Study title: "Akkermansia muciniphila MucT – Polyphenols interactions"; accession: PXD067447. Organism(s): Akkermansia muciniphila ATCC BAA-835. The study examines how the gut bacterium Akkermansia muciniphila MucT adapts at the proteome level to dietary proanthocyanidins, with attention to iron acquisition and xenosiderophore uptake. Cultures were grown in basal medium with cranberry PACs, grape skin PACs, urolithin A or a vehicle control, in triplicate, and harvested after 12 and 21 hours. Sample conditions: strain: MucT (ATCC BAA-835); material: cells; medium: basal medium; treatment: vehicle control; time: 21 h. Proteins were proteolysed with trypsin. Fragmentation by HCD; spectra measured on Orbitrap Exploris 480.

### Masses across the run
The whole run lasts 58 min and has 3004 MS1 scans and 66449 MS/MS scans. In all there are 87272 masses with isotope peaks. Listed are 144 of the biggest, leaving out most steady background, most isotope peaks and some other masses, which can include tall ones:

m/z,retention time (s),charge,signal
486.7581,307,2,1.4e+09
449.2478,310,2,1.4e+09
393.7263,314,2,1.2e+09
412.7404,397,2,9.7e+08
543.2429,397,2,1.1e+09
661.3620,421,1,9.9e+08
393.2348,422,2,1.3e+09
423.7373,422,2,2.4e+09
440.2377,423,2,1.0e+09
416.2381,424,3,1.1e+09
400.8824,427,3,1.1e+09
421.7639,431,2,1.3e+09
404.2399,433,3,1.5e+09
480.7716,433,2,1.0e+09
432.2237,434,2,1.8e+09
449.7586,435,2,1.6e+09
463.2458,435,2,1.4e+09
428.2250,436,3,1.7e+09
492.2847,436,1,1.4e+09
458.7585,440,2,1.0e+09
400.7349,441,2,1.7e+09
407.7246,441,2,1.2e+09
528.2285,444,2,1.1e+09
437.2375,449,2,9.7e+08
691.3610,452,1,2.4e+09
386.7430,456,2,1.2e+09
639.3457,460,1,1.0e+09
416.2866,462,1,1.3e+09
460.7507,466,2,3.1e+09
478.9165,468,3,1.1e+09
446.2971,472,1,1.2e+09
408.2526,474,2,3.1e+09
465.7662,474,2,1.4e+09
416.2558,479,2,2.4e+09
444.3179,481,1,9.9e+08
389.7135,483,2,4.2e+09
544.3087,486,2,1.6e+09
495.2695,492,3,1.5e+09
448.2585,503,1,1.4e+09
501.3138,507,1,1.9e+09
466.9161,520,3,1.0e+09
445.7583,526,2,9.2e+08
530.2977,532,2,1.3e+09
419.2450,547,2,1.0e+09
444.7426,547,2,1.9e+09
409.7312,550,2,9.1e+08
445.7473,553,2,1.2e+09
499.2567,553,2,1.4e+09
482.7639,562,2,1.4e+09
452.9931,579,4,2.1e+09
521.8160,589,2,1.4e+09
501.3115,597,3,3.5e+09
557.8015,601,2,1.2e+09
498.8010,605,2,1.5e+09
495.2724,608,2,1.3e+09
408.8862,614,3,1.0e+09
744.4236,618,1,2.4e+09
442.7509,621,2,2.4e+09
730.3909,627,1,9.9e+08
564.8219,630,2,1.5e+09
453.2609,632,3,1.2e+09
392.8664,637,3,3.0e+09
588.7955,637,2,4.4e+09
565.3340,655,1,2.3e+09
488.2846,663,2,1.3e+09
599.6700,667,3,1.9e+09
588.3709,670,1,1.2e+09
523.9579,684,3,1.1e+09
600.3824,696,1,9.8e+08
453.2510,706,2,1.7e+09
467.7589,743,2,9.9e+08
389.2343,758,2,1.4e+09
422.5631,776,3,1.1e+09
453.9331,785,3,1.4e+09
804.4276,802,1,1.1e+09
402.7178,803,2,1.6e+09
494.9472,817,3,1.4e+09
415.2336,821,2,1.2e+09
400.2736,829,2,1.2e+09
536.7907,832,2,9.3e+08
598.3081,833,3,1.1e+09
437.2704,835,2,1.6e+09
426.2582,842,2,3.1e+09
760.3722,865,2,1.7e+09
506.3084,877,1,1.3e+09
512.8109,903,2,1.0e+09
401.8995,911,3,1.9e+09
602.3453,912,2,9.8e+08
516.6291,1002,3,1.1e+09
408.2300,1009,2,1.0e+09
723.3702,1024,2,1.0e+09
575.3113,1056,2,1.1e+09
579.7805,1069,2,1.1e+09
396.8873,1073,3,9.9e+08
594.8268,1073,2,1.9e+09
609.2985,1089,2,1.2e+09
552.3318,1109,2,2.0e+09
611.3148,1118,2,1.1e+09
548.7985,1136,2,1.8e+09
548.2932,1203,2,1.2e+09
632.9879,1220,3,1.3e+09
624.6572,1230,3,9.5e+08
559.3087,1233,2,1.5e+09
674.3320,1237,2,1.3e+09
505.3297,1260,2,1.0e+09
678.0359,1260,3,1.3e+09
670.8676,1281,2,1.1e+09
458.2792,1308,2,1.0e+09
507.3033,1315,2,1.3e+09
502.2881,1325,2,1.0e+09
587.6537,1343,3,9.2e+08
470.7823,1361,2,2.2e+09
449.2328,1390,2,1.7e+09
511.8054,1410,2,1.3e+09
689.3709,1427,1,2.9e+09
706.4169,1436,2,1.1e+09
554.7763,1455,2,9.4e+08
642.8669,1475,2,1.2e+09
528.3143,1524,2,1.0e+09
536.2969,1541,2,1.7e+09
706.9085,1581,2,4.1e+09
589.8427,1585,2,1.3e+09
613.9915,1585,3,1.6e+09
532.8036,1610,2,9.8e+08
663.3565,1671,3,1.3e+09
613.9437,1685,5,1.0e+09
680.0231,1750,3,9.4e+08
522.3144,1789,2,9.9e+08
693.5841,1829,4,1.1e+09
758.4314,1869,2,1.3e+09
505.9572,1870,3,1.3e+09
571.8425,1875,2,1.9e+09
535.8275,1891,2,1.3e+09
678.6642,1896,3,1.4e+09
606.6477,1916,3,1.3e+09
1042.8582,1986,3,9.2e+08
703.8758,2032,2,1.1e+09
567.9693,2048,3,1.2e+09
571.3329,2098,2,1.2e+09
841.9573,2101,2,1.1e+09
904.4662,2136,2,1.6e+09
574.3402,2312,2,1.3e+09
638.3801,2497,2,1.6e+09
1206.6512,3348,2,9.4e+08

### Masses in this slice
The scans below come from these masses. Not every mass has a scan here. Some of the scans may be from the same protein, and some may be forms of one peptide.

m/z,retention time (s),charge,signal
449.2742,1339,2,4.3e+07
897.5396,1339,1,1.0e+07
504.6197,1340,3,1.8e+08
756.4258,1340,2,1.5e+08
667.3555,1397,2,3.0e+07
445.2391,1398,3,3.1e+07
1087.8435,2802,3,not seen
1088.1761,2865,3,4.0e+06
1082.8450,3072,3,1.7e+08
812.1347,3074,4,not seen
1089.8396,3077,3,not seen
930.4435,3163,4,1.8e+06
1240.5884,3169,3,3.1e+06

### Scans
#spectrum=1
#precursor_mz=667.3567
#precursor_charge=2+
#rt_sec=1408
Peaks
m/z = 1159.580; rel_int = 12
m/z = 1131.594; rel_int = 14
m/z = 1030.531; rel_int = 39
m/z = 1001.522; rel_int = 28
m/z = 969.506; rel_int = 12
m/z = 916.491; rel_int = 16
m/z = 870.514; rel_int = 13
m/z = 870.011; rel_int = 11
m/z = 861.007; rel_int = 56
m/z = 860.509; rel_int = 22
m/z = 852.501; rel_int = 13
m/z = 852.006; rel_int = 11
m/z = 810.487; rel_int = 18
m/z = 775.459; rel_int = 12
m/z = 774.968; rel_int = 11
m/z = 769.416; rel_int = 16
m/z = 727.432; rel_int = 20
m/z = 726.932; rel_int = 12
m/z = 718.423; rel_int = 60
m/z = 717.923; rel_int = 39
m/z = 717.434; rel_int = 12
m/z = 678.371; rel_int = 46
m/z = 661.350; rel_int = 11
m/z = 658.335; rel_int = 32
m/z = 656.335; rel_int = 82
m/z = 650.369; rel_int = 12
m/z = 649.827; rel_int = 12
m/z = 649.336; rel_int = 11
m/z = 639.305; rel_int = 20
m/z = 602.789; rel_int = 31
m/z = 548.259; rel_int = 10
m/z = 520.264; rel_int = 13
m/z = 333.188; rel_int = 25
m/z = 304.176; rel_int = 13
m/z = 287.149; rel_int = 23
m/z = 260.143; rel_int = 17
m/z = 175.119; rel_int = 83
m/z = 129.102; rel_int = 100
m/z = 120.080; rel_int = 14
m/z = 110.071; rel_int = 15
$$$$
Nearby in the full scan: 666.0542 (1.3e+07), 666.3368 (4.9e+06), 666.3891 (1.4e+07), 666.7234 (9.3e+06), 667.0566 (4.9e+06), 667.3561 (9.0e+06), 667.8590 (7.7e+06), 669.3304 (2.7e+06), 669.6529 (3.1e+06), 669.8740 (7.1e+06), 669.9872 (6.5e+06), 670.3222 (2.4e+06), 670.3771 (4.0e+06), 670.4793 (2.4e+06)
Fragment ions:
- y1, 175.119
- y3, 333.188
- y6, 656.335
- y7, 769.416
- y8, 916.491
- y9, 1030.531
- b2, 304.176
- b5, 678.371
- b8, 1001.522
- b10, 1159.580
- y6-NH3, 639.305
- b2-NH3, 287.149
- b4-NH3, 548.259
- b5-NH3, 661.350
- a10, 1131.594
- Imm-F, 120.080
Best candidate: FRNFLPPESAR [almost certain, 99%]
Protein: Twitching motility protein (Amuc_0166, B2ULW6)

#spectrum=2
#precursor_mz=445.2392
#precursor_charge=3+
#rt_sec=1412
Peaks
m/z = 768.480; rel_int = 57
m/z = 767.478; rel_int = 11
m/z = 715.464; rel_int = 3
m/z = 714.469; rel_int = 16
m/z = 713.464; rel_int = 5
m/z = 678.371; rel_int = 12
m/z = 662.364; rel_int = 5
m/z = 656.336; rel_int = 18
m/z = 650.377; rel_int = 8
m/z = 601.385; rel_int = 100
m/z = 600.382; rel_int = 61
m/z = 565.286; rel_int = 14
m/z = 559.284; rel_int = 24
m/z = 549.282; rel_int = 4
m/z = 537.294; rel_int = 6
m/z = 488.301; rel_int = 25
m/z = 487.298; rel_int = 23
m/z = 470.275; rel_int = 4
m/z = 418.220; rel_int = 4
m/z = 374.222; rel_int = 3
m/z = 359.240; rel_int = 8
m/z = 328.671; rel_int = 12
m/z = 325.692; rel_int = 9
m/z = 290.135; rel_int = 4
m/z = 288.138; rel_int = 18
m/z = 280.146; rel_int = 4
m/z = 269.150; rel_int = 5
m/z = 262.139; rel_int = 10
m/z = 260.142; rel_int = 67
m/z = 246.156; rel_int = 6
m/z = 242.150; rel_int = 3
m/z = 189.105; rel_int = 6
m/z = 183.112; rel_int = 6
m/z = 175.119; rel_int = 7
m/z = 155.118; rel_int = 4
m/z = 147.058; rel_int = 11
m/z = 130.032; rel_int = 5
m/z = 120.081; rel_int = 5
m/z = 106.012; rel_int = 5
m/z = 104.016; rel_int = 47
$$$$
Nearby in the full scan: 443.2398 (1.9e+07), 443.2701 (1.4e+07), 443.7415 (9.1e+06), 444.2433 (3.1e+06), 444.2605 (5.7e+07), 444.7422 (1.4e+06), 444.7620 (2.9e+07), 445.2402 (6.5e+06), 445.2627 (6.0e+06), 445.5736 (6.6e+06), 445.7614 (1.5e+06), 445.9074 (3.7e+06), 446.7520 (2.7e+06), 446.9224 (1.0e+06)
The same neutral mass as scan 1, in a different charge state and at about the same time. The peaks in common include scan 1's b5, y1 and y6.
Fragment ions:
- y1, 175.119
- y2, 246.156
- y5, 559.284
- y5^2, 280.146
- y6, 656.336
- y6^2, 328.671
- b3, 418.220
- b4, 565.286
- b5, 678.371
- a4, 537.294
- a5, 650.377
- Imm-F, 120.081
Best candidate: FRNFLPPESAR [almost certain, 99%]
Protein: Twitching motility protein (Amuc_0166, B2ULW6)

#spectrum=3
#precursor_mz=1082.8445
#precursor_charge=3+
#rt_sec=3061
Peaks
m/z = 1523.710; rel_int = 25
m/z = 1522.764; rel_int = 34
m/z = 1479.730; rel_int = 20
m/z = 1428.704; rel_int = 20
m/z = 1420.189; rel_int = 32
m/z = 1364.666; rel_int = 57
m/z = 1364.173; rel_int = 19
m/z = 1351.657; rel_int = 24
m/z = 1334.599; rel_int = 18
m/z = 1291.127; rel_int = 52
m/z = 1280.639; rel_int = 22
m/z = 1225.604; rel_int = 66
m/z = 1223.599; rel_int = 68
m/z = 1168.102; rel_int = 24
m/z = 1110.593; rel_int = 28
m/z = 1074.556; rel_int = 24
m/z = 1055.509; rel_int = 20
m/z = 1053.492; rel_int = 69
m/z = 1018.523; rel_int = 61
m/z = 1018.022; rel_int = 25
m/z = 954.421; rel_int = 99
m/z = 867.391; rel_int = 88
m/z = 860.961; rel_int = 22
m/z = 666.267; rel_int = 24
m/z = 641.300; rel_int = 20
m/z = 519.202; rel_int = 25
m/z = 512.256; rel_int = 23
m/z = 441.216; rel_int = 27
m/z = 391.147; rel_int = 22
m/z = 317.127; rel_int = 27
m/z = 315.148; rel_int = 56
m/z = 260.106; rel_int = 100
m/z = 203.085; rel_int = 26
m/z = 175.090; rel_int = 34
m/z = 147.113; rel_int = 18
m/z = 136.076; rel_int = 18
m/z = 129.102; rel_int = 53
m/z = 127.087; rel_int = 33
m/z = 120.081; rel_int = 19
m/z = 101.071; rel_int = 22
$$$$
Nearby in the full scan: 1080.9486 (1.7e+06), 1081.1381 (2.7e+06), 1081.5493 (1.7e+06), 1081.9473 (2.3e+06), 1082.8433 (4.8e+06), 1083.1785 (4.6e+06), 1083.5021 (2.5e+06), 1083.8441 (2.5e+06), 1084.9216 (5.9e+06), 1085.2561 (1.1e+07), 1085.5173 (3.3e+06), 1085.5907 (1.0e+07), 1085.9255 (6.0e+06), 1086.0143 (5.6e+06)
Fragment ions:
- y1, 147.113
- y3, 441.216
- y4, 512.256
- y5, 641.300
- y7, 867.391
- y8, 954.421
- y9, 1053.492
- y11, 1223.599
- y12, 1351.657
- y13, 1479.730
- y15^2, 860.961
- y17^2, 1018.523
- y19^2, 1110.593
- y20^2, 1168.102
- y21^2, 1225.604
- y22^2, 1291.127
- y23^2, 1364.666
- y24^2, 1428.704
- b2, 203.085
- b3, 260.106
- b4, 391.147
- b5, 519.202
- b6, 666.267
- y1-H2O, 129.102
- y24-NH3^2, 1420.189
- a2, 175.090
- int GMQ, 317.127
- Imm-Q, 101.071
- Imm-F, 120.081
- Imm-Y, 136.076
Best candidate: AMGMQFMDDAIWQ[Deamidated]KLQQGIVSPEEAYMK [more likely than not, 80%] or none of these [less likely, 20%]
Protein: Twitching motility protein (Amuc_0166, B2ULW6), if the peptide is right

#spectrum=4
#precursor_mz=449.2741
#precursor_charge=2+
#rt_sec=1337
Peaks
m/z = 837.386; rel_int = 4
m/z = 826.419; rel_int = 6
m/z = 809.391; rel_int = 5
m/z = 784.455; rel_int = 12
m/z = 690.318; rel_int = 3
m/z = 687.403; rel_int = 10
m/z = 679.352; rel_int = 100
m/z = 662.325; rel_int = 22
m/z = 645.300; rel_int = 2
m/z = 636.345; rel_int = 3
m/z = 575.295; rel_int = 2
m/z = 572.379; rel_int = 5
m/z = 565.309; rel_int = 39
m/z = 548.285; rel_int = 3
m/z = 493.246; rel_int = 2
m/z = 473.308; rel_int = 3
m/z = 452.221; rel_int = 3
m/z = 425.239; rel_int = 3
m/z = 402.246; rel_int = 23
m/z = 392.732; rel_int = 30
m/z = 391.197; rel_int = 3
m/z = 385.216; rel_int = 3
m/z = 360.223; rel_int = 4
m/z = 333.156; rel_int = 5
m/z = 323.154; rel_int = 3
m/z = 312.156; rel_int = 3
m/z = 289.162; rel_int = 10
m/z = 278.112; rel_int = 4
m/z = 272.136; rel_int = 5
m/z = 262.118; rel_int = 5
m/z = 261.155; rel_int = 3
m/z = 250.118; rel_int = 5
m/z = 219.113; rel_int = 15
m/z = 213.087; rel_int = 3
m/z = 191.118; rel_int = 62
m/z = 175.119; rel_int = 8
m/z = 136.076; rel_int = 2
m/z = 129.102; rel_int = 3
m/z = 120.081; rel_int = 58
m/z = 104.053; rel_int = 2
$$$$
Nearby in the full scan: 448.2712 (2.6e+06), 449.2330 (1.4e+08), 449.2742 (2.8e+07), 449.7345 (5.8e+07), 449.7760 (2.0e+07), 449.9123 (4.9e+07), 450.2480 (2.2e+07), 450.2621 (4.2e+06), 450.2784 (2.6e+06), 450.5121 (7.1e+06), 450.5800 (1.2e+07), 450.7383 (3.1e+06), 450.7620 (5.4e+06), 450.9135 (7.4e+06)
Fragment ions:
- y3, 261.155
- y4, 360.223
- y5, 473.308
- y6, 572.379
- y7, 687.403
- y8, 784.455
- y8^2, 392.732
- b4, 425.239
- y1-H2O, 129.102
Best candidate: IPDVIVGGK [highly likely, 90%]
Protein: Twitching motility protein (Amuc_0166, B2ULW6)
Probably mixed in: AFNYLNR, charge 2, m/z 449.23; its peaks: y1 175.119, b2 219.113, y2 289.162, b3 333.156, y3 402.246, y4 565.309, y5 679.352, y6 826.419

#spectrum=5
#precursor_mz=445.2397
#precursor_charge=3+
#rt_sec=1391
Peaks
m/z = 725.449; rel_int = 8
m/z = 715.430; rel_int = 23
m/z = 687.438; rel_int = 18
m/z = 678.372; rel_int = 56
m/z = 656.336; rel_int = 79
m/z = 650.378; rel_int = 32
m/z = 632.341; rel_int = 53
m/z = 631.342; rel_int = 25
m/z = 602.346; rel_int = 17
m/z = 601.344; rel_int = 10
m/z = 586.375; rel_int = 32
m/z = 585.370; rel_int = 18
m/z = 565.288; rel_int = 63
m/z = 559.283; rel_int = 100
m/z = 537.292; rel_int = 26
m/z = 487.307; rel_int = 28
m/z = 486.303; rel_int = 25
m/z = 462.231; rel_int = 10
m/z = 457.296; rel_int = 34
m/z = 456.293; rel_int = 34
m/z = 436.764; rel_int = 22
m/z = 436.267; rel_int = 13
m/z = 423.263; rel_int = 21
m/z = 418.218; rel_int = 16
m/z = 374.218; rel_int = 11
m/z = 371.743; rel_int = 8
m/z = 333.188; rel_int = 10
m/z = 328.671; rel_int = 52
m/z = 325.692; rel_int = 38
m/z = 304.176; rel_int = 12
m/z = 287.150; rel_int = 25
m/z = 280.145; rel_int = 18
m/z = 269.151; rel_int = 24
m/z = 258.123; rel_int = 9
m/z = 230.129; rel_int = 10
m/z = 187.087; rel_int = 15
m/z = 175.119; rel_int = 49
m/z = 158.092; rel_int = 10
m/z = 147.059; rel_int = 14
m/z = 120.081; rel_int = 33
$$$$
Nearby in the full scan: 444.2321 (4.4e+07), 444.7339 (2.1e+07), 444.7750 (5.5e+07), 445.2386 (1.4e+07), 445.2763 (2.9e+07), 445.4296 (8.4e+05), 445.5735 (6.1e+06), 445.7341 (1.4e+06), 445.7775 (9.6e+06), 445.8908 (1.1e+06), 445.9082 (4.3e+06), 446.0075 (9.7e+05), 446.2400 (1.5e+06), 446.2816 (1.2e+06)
Same precursor as scan 2 and at about the same time. The peaks in common include scan 2's b3, b4, b5, y1, y5, y5^2, y6 and y6^2.
Fragment ions:
- y1, 175.119
- y3, 333.188
- y4, 462.231
- y5, 559.283
- y5^2, 280.145
- y6, 656.336
- y6^2, 328.671
- b2, 304.176
- b3, 418.218
- b4, 565.288
- b5, 678.372
- y1-NH3, 158.092
- b2-NH3, 287.150
- a4, 537.292
- a5, 650.378
- Imm-F, 120.081
Best candidate: FRNFLPPESAR [almost certain, 99%]
Protein: Twitching motility protein (Amuc_0166, B2ULW6)

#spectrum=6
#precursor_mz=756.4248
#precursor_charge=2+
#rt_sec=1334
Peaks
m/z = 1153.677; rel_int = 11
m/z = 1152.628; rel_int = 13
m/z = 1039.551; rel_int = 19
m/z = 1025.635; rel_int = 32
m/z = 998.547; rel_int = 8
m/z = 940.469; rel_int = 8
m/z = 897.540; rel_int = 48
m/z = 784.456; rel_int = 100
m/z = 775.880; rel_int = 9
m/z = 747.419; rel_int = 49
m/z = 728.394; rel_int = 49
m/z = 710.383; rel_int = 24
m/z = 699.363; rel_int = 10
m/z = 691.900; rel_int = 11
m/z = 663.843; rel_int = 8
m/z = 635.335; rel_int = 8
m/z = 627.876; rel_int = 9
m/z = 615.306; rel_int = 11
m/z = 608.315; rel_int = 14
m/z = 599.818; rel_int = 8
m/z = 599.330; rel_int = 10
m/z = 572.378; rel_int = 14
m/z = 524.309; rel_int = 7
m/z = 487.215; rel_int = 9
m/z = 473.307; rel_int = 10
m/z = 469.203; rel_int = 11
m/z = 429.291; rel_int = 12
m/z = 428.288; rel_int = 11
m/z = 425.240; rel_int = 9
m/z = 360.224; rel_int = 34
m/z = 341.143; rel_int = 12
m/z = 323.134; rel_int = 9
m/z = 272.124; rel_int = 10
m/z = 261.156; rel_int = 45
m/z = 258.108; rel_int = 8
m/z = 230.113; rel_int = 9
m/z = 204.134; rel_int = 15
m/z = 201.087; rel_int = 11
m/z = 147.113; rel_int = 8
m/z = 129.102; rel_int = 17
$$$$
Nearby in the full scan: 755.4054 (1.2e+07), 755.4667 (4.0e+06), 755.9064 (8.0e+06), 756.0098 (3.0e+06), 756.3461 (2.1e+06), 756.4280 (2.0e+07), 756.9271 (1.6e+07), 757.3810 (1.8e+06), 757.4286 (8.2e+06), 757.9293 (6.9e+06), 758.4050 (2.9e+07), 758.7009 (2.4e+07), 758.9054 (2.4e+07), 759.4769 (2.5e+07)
Against scan 4, this peptide measures about 614.30 Da heavier. The peaks in common include that scan's y3, y4, y5, y6 and y8. Moved by the same mass: scan 4's b4 to 1039.551 (b10 here).
Fragment ions:
- y1, 147.113
- y2, 204.134
- y3, 261.156
- y4, 360.224
- y5, 473.307
- y6, 572.378
- y8, 784.456
- y9, 897.540
- y10, 1025.635
- y12^2, 627.876
- y14^2, 691.900
- b3, 258.108
- b5, 487.215
- b6, 615.306
- b7, 728.394
- b9, 940.469
- b10, 1039.551
- b11, 1152.628
- y1-H2O, 129.102
- b4-H2O, 341.143
- b5-H2O, 469.203
- b7-H2O, 710.383
- a3, 230.113
- parent-H2O^2, 747.419
- int IPDV, 425.240
- int PDVIV, 524.309
Best candidate: EGATQKIPDVIVGGK [almost certain, 99%]
Protein: Twitching motility protein (Amuc_0166, B2ULW6)

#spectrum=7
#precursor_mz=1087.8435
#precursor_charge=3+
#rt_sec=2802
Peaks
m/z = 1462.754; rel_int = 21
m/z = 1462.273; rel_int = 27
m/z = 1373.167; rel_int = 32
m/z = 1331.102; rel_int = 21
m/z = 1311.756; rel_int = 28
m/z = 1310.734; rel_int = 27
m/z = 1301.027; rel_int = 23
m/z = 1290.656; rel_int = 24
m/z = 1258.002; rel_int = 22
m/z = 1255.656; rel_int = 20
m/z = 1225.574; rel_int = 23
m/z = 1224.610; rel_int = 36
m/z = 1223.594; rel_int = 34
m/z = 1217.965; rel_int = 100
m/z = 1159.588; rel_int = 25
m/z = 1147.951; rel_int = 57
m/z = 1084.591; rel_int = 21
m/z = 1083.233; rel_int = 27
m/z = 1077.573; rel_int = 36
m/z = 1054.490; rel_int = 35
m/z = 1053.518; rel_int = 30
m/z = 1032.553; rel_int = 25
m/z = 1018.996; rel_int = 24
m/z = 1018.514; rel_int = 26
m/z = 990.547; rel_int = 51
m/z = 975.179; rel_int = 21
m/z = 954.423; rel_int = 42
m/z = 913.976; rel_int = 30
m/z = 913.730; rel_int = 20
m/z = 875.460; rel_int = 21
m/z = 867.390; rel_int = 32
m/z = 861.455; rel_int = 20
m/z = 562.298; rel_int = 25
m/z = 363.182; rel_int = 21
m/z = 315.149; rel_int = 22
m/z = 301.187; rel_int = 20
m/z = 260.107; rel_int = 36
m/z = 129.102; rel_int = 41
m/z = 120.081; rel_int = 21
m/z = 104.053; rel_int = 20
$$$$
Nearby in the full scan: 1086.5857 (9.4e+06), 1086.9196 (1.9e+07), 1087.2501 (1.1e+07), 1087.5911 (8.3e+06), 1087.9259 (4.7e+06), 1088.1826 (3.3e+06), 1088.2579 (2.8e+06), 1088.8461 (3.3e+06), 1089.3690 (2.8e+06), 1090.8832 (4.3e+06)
Fragment ions:
- y7, 867.390
- y8, 954.423
- y11, 1223.594
- b3, 260.107
- y1-H2O, 129.102
- Imm-M, 104.053
- Imm-F, 120.081
Best candidate: AMGMQFM[Oxidation]DDAIWQKLQQGIVSPEEAYMK [about even, 45%] or AMGM[Oxidation]QFMDDAIWQKLQQGIVSPEEAYMK [less likely, 10%] or none of these [about even, 45%]
The fragments leave the site open.
Protein: Twitching motility protein (Amuc_0166, B2ULW6), if the peptide is right

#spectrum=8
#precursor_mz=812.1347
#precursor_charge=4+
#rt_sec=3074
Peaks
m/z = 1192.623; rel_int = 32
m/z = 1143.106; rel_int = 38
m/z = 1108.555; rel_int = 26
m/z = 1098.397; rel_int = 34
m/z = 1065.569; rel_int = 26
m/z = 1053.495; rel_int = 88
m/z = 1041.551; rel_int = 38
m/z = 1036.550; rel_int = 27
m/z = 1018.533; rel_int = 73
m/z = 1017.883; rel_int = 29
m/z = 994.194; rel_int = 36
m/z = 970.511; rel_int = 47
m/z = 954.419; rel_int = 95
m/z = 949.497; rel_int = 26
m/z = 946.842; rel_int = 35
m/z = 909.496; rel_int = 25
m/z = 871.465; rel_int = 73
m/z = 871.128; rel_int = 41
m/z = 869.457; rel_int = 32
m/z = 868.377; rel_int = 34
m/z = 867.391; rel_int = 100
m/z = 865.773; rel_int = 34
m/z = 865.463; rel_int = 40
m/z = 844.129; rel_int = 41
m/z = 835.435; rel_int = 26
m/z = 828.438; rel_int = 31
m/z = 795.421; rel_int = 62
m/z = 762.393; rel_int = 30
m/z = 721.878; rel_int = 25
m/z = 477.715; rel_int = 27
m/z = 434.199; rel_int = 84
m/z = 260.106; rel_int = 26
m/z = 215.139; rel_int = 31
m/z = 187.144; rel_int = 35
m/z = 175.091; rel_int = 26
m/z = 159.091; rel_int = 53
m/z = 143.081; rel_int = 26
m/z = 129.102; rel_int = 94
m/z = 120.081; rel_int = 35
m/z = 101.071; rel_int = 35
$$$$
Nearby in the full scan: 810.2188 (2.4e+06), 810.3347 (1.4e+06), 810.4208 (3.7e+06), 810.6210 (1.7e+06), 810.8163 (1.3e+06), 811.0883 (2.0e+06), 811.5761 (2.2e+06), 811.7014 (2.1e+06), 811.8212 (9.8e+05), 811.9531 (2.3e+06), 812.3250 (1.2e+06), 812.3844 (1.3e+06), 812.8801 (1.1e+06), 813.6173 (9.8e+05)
Fragment ions:
- y7, 867.391
- y7^2, 434.199
- y8, 954.419
- y8^2, 477.715
- y9, 1053.495
- b3, 260.106
- b10, 1098.397
- y1-H2O, 129.102
- a2, 175.091
- Imm-Q, 101.071
- Imm-F, 120.081
- Imm-W, 159.091
Best candidate: AMGMQFMDDAIWQKLQQGIVSPEEAYMK [about even, 60%] or none of these [about even, 40%]
Protein: Twitching motility protein (Amuc_0166, B2ULW6), if the peptide is right

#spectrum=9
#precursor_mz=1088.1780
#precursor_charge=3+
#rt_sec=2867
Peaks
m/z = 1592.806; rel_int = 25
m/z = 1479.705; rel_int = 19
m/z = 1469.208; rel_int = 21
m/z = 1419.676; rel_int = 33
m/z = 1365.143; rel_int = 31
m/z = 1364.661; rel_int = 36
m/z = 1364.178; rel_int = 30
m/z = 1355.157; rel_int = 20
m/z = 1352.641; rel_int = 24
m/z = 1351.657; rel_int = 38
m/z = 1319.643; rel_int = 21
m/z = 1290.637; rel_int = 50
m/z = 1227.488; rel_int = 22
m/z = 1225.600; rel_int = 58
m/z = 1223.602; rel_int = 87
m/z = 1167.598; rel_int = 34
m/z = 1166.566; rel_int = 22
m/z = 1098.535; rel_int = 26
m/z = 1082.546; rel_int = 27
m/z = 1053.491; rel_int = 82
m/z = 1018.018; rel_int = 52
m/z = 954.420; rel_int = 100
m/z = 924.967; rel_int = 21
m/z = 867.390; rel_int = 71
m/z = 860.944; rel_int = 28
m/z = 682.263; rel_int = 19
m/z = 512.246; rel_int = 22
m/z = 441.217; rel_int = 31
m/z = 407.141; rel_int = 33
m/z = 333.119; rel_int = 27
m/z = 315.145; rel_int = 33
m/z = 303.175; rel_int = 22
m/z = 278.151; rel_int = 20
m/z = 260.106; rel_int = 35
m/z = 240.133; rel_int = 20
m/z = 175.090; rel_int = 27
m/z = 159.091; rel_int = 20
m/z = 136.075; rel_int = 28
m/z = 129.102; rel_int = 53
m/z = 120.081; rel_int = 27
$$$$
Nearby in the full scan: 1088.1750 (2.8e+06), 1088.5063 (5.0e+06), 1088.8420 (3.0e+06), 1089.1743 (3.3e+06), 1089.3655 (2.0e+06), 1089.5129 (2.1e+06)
Fragment ions:
- y2, 278.151
- y3, 441.217
- y4, 512.246
- y7, 867.390
- y8, 954.420
- y9, 1053.491
- y10, 1166.566
- y11, 1223.602
- y12, 1351.657
- y13, 1479.705
- y14, 1592.806
- y15^2, 860.944
- y16^2, 924.967
- y17^2, 1018.018
- y20^2, 1167.598
- y22^2, 1290.637
- y23^2, 1364.178
- b3, 260.106
- b4, 407.141
- b6, 682.263
- b11, 1227.488
- y1-H2O, 129.102
- y23-H2O^2, 1355.157
- y24-NH3^2, 1419.676
- a2, 175.090
- int WQ, 315.145
- Imm-F, 120.081
- Imm-Y, 136.075
- Imm-W, 159.091
Best candidate: AMGM[Oxidation]QFMDDAIWQKLQQGIVSPEEAYMK isolated at M+1 [highly likely, 85%] or AM[Oxidation]GMQFMDDAIWQKLQQGIVSPEEAYMK isolated at M+1 [less likely, 10%]
The fragments leave the site open.
Protein: Twitching motility protein (Amuc_0166, B2ULW6)

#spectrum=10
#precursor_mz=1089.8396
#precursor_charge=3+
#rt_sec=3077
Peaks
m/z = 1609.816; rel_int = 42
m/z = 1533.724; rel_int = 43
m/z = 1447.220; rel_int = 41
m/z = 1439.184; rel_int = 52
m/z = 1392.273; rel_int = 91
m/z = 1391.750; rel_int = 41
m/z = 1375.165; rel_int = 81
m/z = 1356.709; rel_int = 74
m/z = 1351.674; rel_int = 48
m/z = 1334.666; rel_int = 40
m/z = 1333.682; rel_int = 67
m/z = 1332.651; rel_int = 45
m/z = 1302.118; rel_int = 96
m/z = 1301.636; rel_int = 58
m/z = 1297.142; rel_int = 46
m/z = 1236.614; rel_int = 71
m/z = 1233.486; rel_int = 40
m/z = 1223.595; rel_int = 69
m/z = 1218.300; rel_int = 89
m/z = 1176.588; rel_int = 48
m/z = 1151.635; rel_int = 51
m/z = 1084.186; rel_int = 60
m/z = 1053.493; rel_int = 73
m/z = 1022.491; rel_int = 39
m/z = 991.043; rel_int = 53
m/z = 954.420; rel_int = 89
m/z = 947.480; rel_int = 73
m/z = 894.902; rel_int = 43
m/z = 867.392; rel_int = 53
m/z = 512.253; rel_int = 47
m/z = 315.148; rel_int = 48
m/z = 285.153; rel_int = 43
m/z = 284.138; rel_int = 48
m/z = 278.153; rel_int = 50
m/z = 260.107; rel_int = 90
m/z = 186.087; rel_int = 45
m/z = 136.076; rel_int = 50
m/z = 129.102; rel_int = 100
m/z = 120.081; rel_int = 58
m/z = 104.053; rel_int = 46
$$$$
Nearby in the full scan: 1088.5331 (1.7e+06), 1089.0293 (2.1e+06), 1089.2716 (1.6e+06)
Fragment ions:
- y2, 278.153
- y4, 512.253
- y7, 867.392
- y8, 954.420
- y9, 1053.493
- y11, 1223.595
- y12, 1351.674
- y22^2, 1301.636
- y23^2, 1375.165
- y24^2, 1439.184
- b3, 260.107
- b11, 1233.486
- b15^2, 894.902
- y1-H2O, 129.102
- int QG, 186.087
- int WQ, 315.148
- Imm-M, 104.053
- Imm-F, 120.081
- Imm-Y, 136.076
Best candidate: AMGMQFMDDAIWQKLQQGIVSPEEAYMK plus a sodium ion in place of a proton (+21.982 Da), site not determined [about even, 40%] or none of these [about even, 60%]
Protein: Twitching motility protein (Amuc_0166, B2ULW6), if the peptide is right

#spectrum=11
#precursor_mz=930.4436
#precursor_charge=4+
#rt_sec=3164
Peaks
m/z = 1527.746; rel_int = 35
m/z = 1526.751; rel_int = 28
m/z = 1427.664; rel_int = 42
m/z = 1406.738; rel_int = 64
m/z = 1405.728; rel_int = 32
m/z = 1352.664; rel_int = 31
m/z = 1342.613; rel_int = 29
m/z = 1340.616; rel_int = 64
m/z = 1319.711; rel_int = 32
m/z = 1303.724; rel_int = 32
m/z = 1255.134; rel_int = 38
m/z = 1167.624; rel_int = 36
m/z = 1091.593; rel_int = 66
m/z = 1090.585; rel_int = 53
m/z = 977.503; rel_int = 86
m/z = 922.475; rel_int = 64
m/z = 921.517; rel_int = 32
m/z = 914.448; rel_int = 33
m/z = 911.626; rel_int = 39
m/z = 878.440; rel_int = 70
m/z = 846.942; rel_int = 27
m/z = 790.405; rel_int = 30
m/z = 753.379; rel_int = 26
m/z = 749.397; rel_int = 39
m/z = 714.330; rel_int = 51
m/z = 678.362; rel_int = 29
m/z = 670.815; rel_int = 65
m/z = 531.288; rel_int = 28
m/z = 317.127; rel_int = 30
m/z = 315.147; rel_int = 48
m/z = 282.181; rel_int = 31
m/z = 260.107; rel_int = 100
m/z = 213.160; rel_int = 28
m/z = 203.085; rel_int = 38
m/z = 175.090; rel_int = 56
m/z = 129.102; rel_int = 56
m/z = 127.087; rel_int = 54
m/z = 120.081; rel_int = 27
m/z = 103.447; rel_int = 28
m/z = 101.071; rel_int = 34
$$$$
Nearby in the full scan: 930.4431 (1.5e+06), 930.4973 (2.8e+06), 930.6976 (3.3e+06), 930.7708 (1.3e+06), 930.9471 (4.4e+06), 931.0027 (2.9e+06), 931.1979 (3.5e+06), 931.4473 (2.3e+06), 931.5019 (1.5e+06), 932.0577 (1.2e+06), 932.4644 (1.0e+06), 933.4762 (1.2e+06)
Fragment ions:
- y7, 914.448
- y11, 1340.616
- y11^2, 670.815
- y12, 1427.664
- y12^2, 714.330
- b2, 203.085
- b3, 260.107
- y1-H2O, 129.102
- a2, 175.090
- int GMQ, 317.127
- Imm-Q, 101.071
- Imm-F, 120.081
Best candidate: AMGMQFMDDAIWQKLQQGIVSPEEAYMKCIEK [about even, 60%] or none of these [about even, 40%]
Protein: Twitching motility protein (Amuc_0166, B2ULW6), if the peptide is right
Probably mixed in: VLNGASDLLVEAFGEIGR, charge 2, m/z 930.49; its peaks: b2 213.160, y5 531.288, y6 678.362, y7 749.397, y8 878.440, y9 977.503, y10 1090.585, y13 1405.728

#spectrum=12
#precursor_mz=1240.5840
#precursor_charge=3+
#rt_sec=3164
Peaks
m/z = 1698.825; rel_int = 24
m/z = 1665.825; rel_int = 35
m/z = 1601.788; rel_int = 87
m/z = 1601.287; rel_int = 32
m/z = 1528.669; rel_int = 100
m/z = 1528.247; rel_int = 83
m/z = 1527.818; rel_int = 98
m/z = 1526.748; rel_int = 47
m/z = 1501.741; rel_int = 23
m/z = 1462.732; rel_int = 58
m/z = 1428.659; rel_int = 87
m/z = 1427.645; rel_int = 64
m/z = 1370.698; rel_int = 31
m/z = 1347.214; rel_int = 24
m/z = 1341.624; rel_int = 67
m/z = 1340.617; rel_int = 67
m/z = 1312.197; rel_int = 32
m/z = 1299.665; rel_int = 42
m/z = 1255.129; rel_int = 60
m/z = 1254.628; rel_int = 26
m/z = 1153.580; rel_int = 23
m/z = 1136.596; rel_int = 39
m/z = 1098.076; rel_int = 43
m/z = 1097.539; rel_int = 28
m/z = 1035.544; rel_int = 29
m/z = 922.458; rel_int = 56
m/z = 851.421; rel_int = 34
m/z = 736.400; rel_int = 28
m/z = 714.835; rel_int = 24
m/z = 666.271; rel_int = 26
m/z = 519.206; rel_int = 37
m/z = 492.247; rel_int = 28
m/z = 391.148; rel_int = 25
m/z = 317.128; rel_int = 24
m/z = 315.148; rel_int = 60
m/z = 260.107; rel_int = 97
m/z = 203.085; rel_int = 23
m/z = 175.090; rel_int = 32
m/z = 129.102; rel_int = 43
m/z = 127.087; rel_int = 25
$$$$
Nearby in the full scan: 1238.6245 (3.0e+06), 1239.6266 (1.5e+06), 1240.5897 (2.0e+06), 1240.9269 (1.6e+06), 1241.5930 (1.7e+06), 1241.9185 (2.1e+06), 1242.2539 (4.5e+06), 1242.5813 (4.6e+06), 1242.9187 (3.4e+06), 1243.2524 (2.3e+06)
Fragment ions:
- y4, 492.247
- y11, 1340.617
- y12, 1427.645
- y13, 1526.748
- y19^2, 1098.076
- y21^2, 1255.129
- y23^2, 1347.214
- y27^2, 1601.287
- b2, 203.085
- b3, 260.107
- b4, 391.148
- b5, 519.206
- b6, 666.271
- y1-H2O, 129.102
- y20-NH3^2, 1153.580
- a2, 175.090
- int GMQ, 317.128
- y11+i, 1341.624
- y12+i, 1428.659
- y27^2+i, 1601.788
Best candidate: AMGMQFMDDAIWQKLQ[Deamidated]QGIVSPEEAYMKCIEK [less likely, 30%] or AMGMQFMDDAIWQKLQQ[Deamidated]GIVSPEEAYMKCIEK [less likely, 30%] or AMGMQFMDDAIWQ[Deamidated]KLQQGIVSPEEAYMKCIEK [less likely, 20%] or none of these [less likely, 20%]
The fragments leave the site open.
Protein: Twitching motility protein (Amuc_0166, B2ULW6), if the peptide is right

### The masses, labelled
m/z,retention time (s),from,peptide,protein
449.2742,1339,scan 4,IPDVIVGGK,Twitching motility protein (B2ULW6)
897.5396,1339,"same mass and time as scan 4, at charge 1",IPDVIVGGK,Twitching motility protein (B2ULW6)
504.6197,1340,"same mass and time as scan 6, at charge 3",EGATQKIPDVIVGGK,Twitching motility protein (B2ULW6)
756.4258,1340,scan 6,EGATQKIPDVIVGGK,Twitching motility protein (B2ULW6)
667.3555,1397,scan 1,FRNFLPPESAR,Twitching motility protein (B2ULW6)
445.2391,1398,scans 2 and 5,FRNFLPPESAR,Twitching motility protein (B2ULW6)
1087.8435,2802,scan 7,AMGMQFM[Oxidation]DDAIWQKLQQGIVSPEEAYMK (only a guess),"Twitching motility protein (B2ULW6), if the peptide is right"
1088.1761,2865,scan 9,AMGM[Oxidation]QFMDDAIWQKLQQGIVSPEEAYMK isolated at M+1 (site uncertain),Twitching motility protein (B2ULW6)
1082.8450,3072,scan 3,AMGMQFMDDAIWQ[Deamidated]KLQQGIVSPEEAYMK (uncertain),"Twitching motility protein (B2ULW6), if the peptide is right"
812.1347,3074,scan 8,AMGMQFMDDAIWQKLQQGIVSPEEAYMK (uncertain),"Twitching motility protein (B2ULW6), if the peptide is right"
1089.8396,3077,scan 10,AMGMQFMDDAIWQKLQQGIVSPEEAYMK + a sodium ion in place of a proton (+21.982 Da) (site open) (only a guess),"Twitching motility protein (B2ULW6), if the peptide is right"
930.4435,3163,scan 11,AMGMQFMDDAIWQKLQQGIVSPEEAYMKCIEK (uncertain),"Twitching motility protein (B2ULW6), if the peptide is right"
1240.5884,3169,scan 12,AMGMQFMDDAIWQKLQ[Deamidated]QGIVSPEEAYMKCIEK (only a guess),"Twitching motility protein (B2ULW6), if the peptide is right"

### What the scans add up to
- Scans 1, 2, 4, 5, 6 and 9: 4 peptides of Twitching motility protein (Amuc_0166, B2ULW6). These scans cover residues 297-339 and 346-356 of its 364 residues. Scans 3, 7, 8, 10, 11 and 12 may belong here too.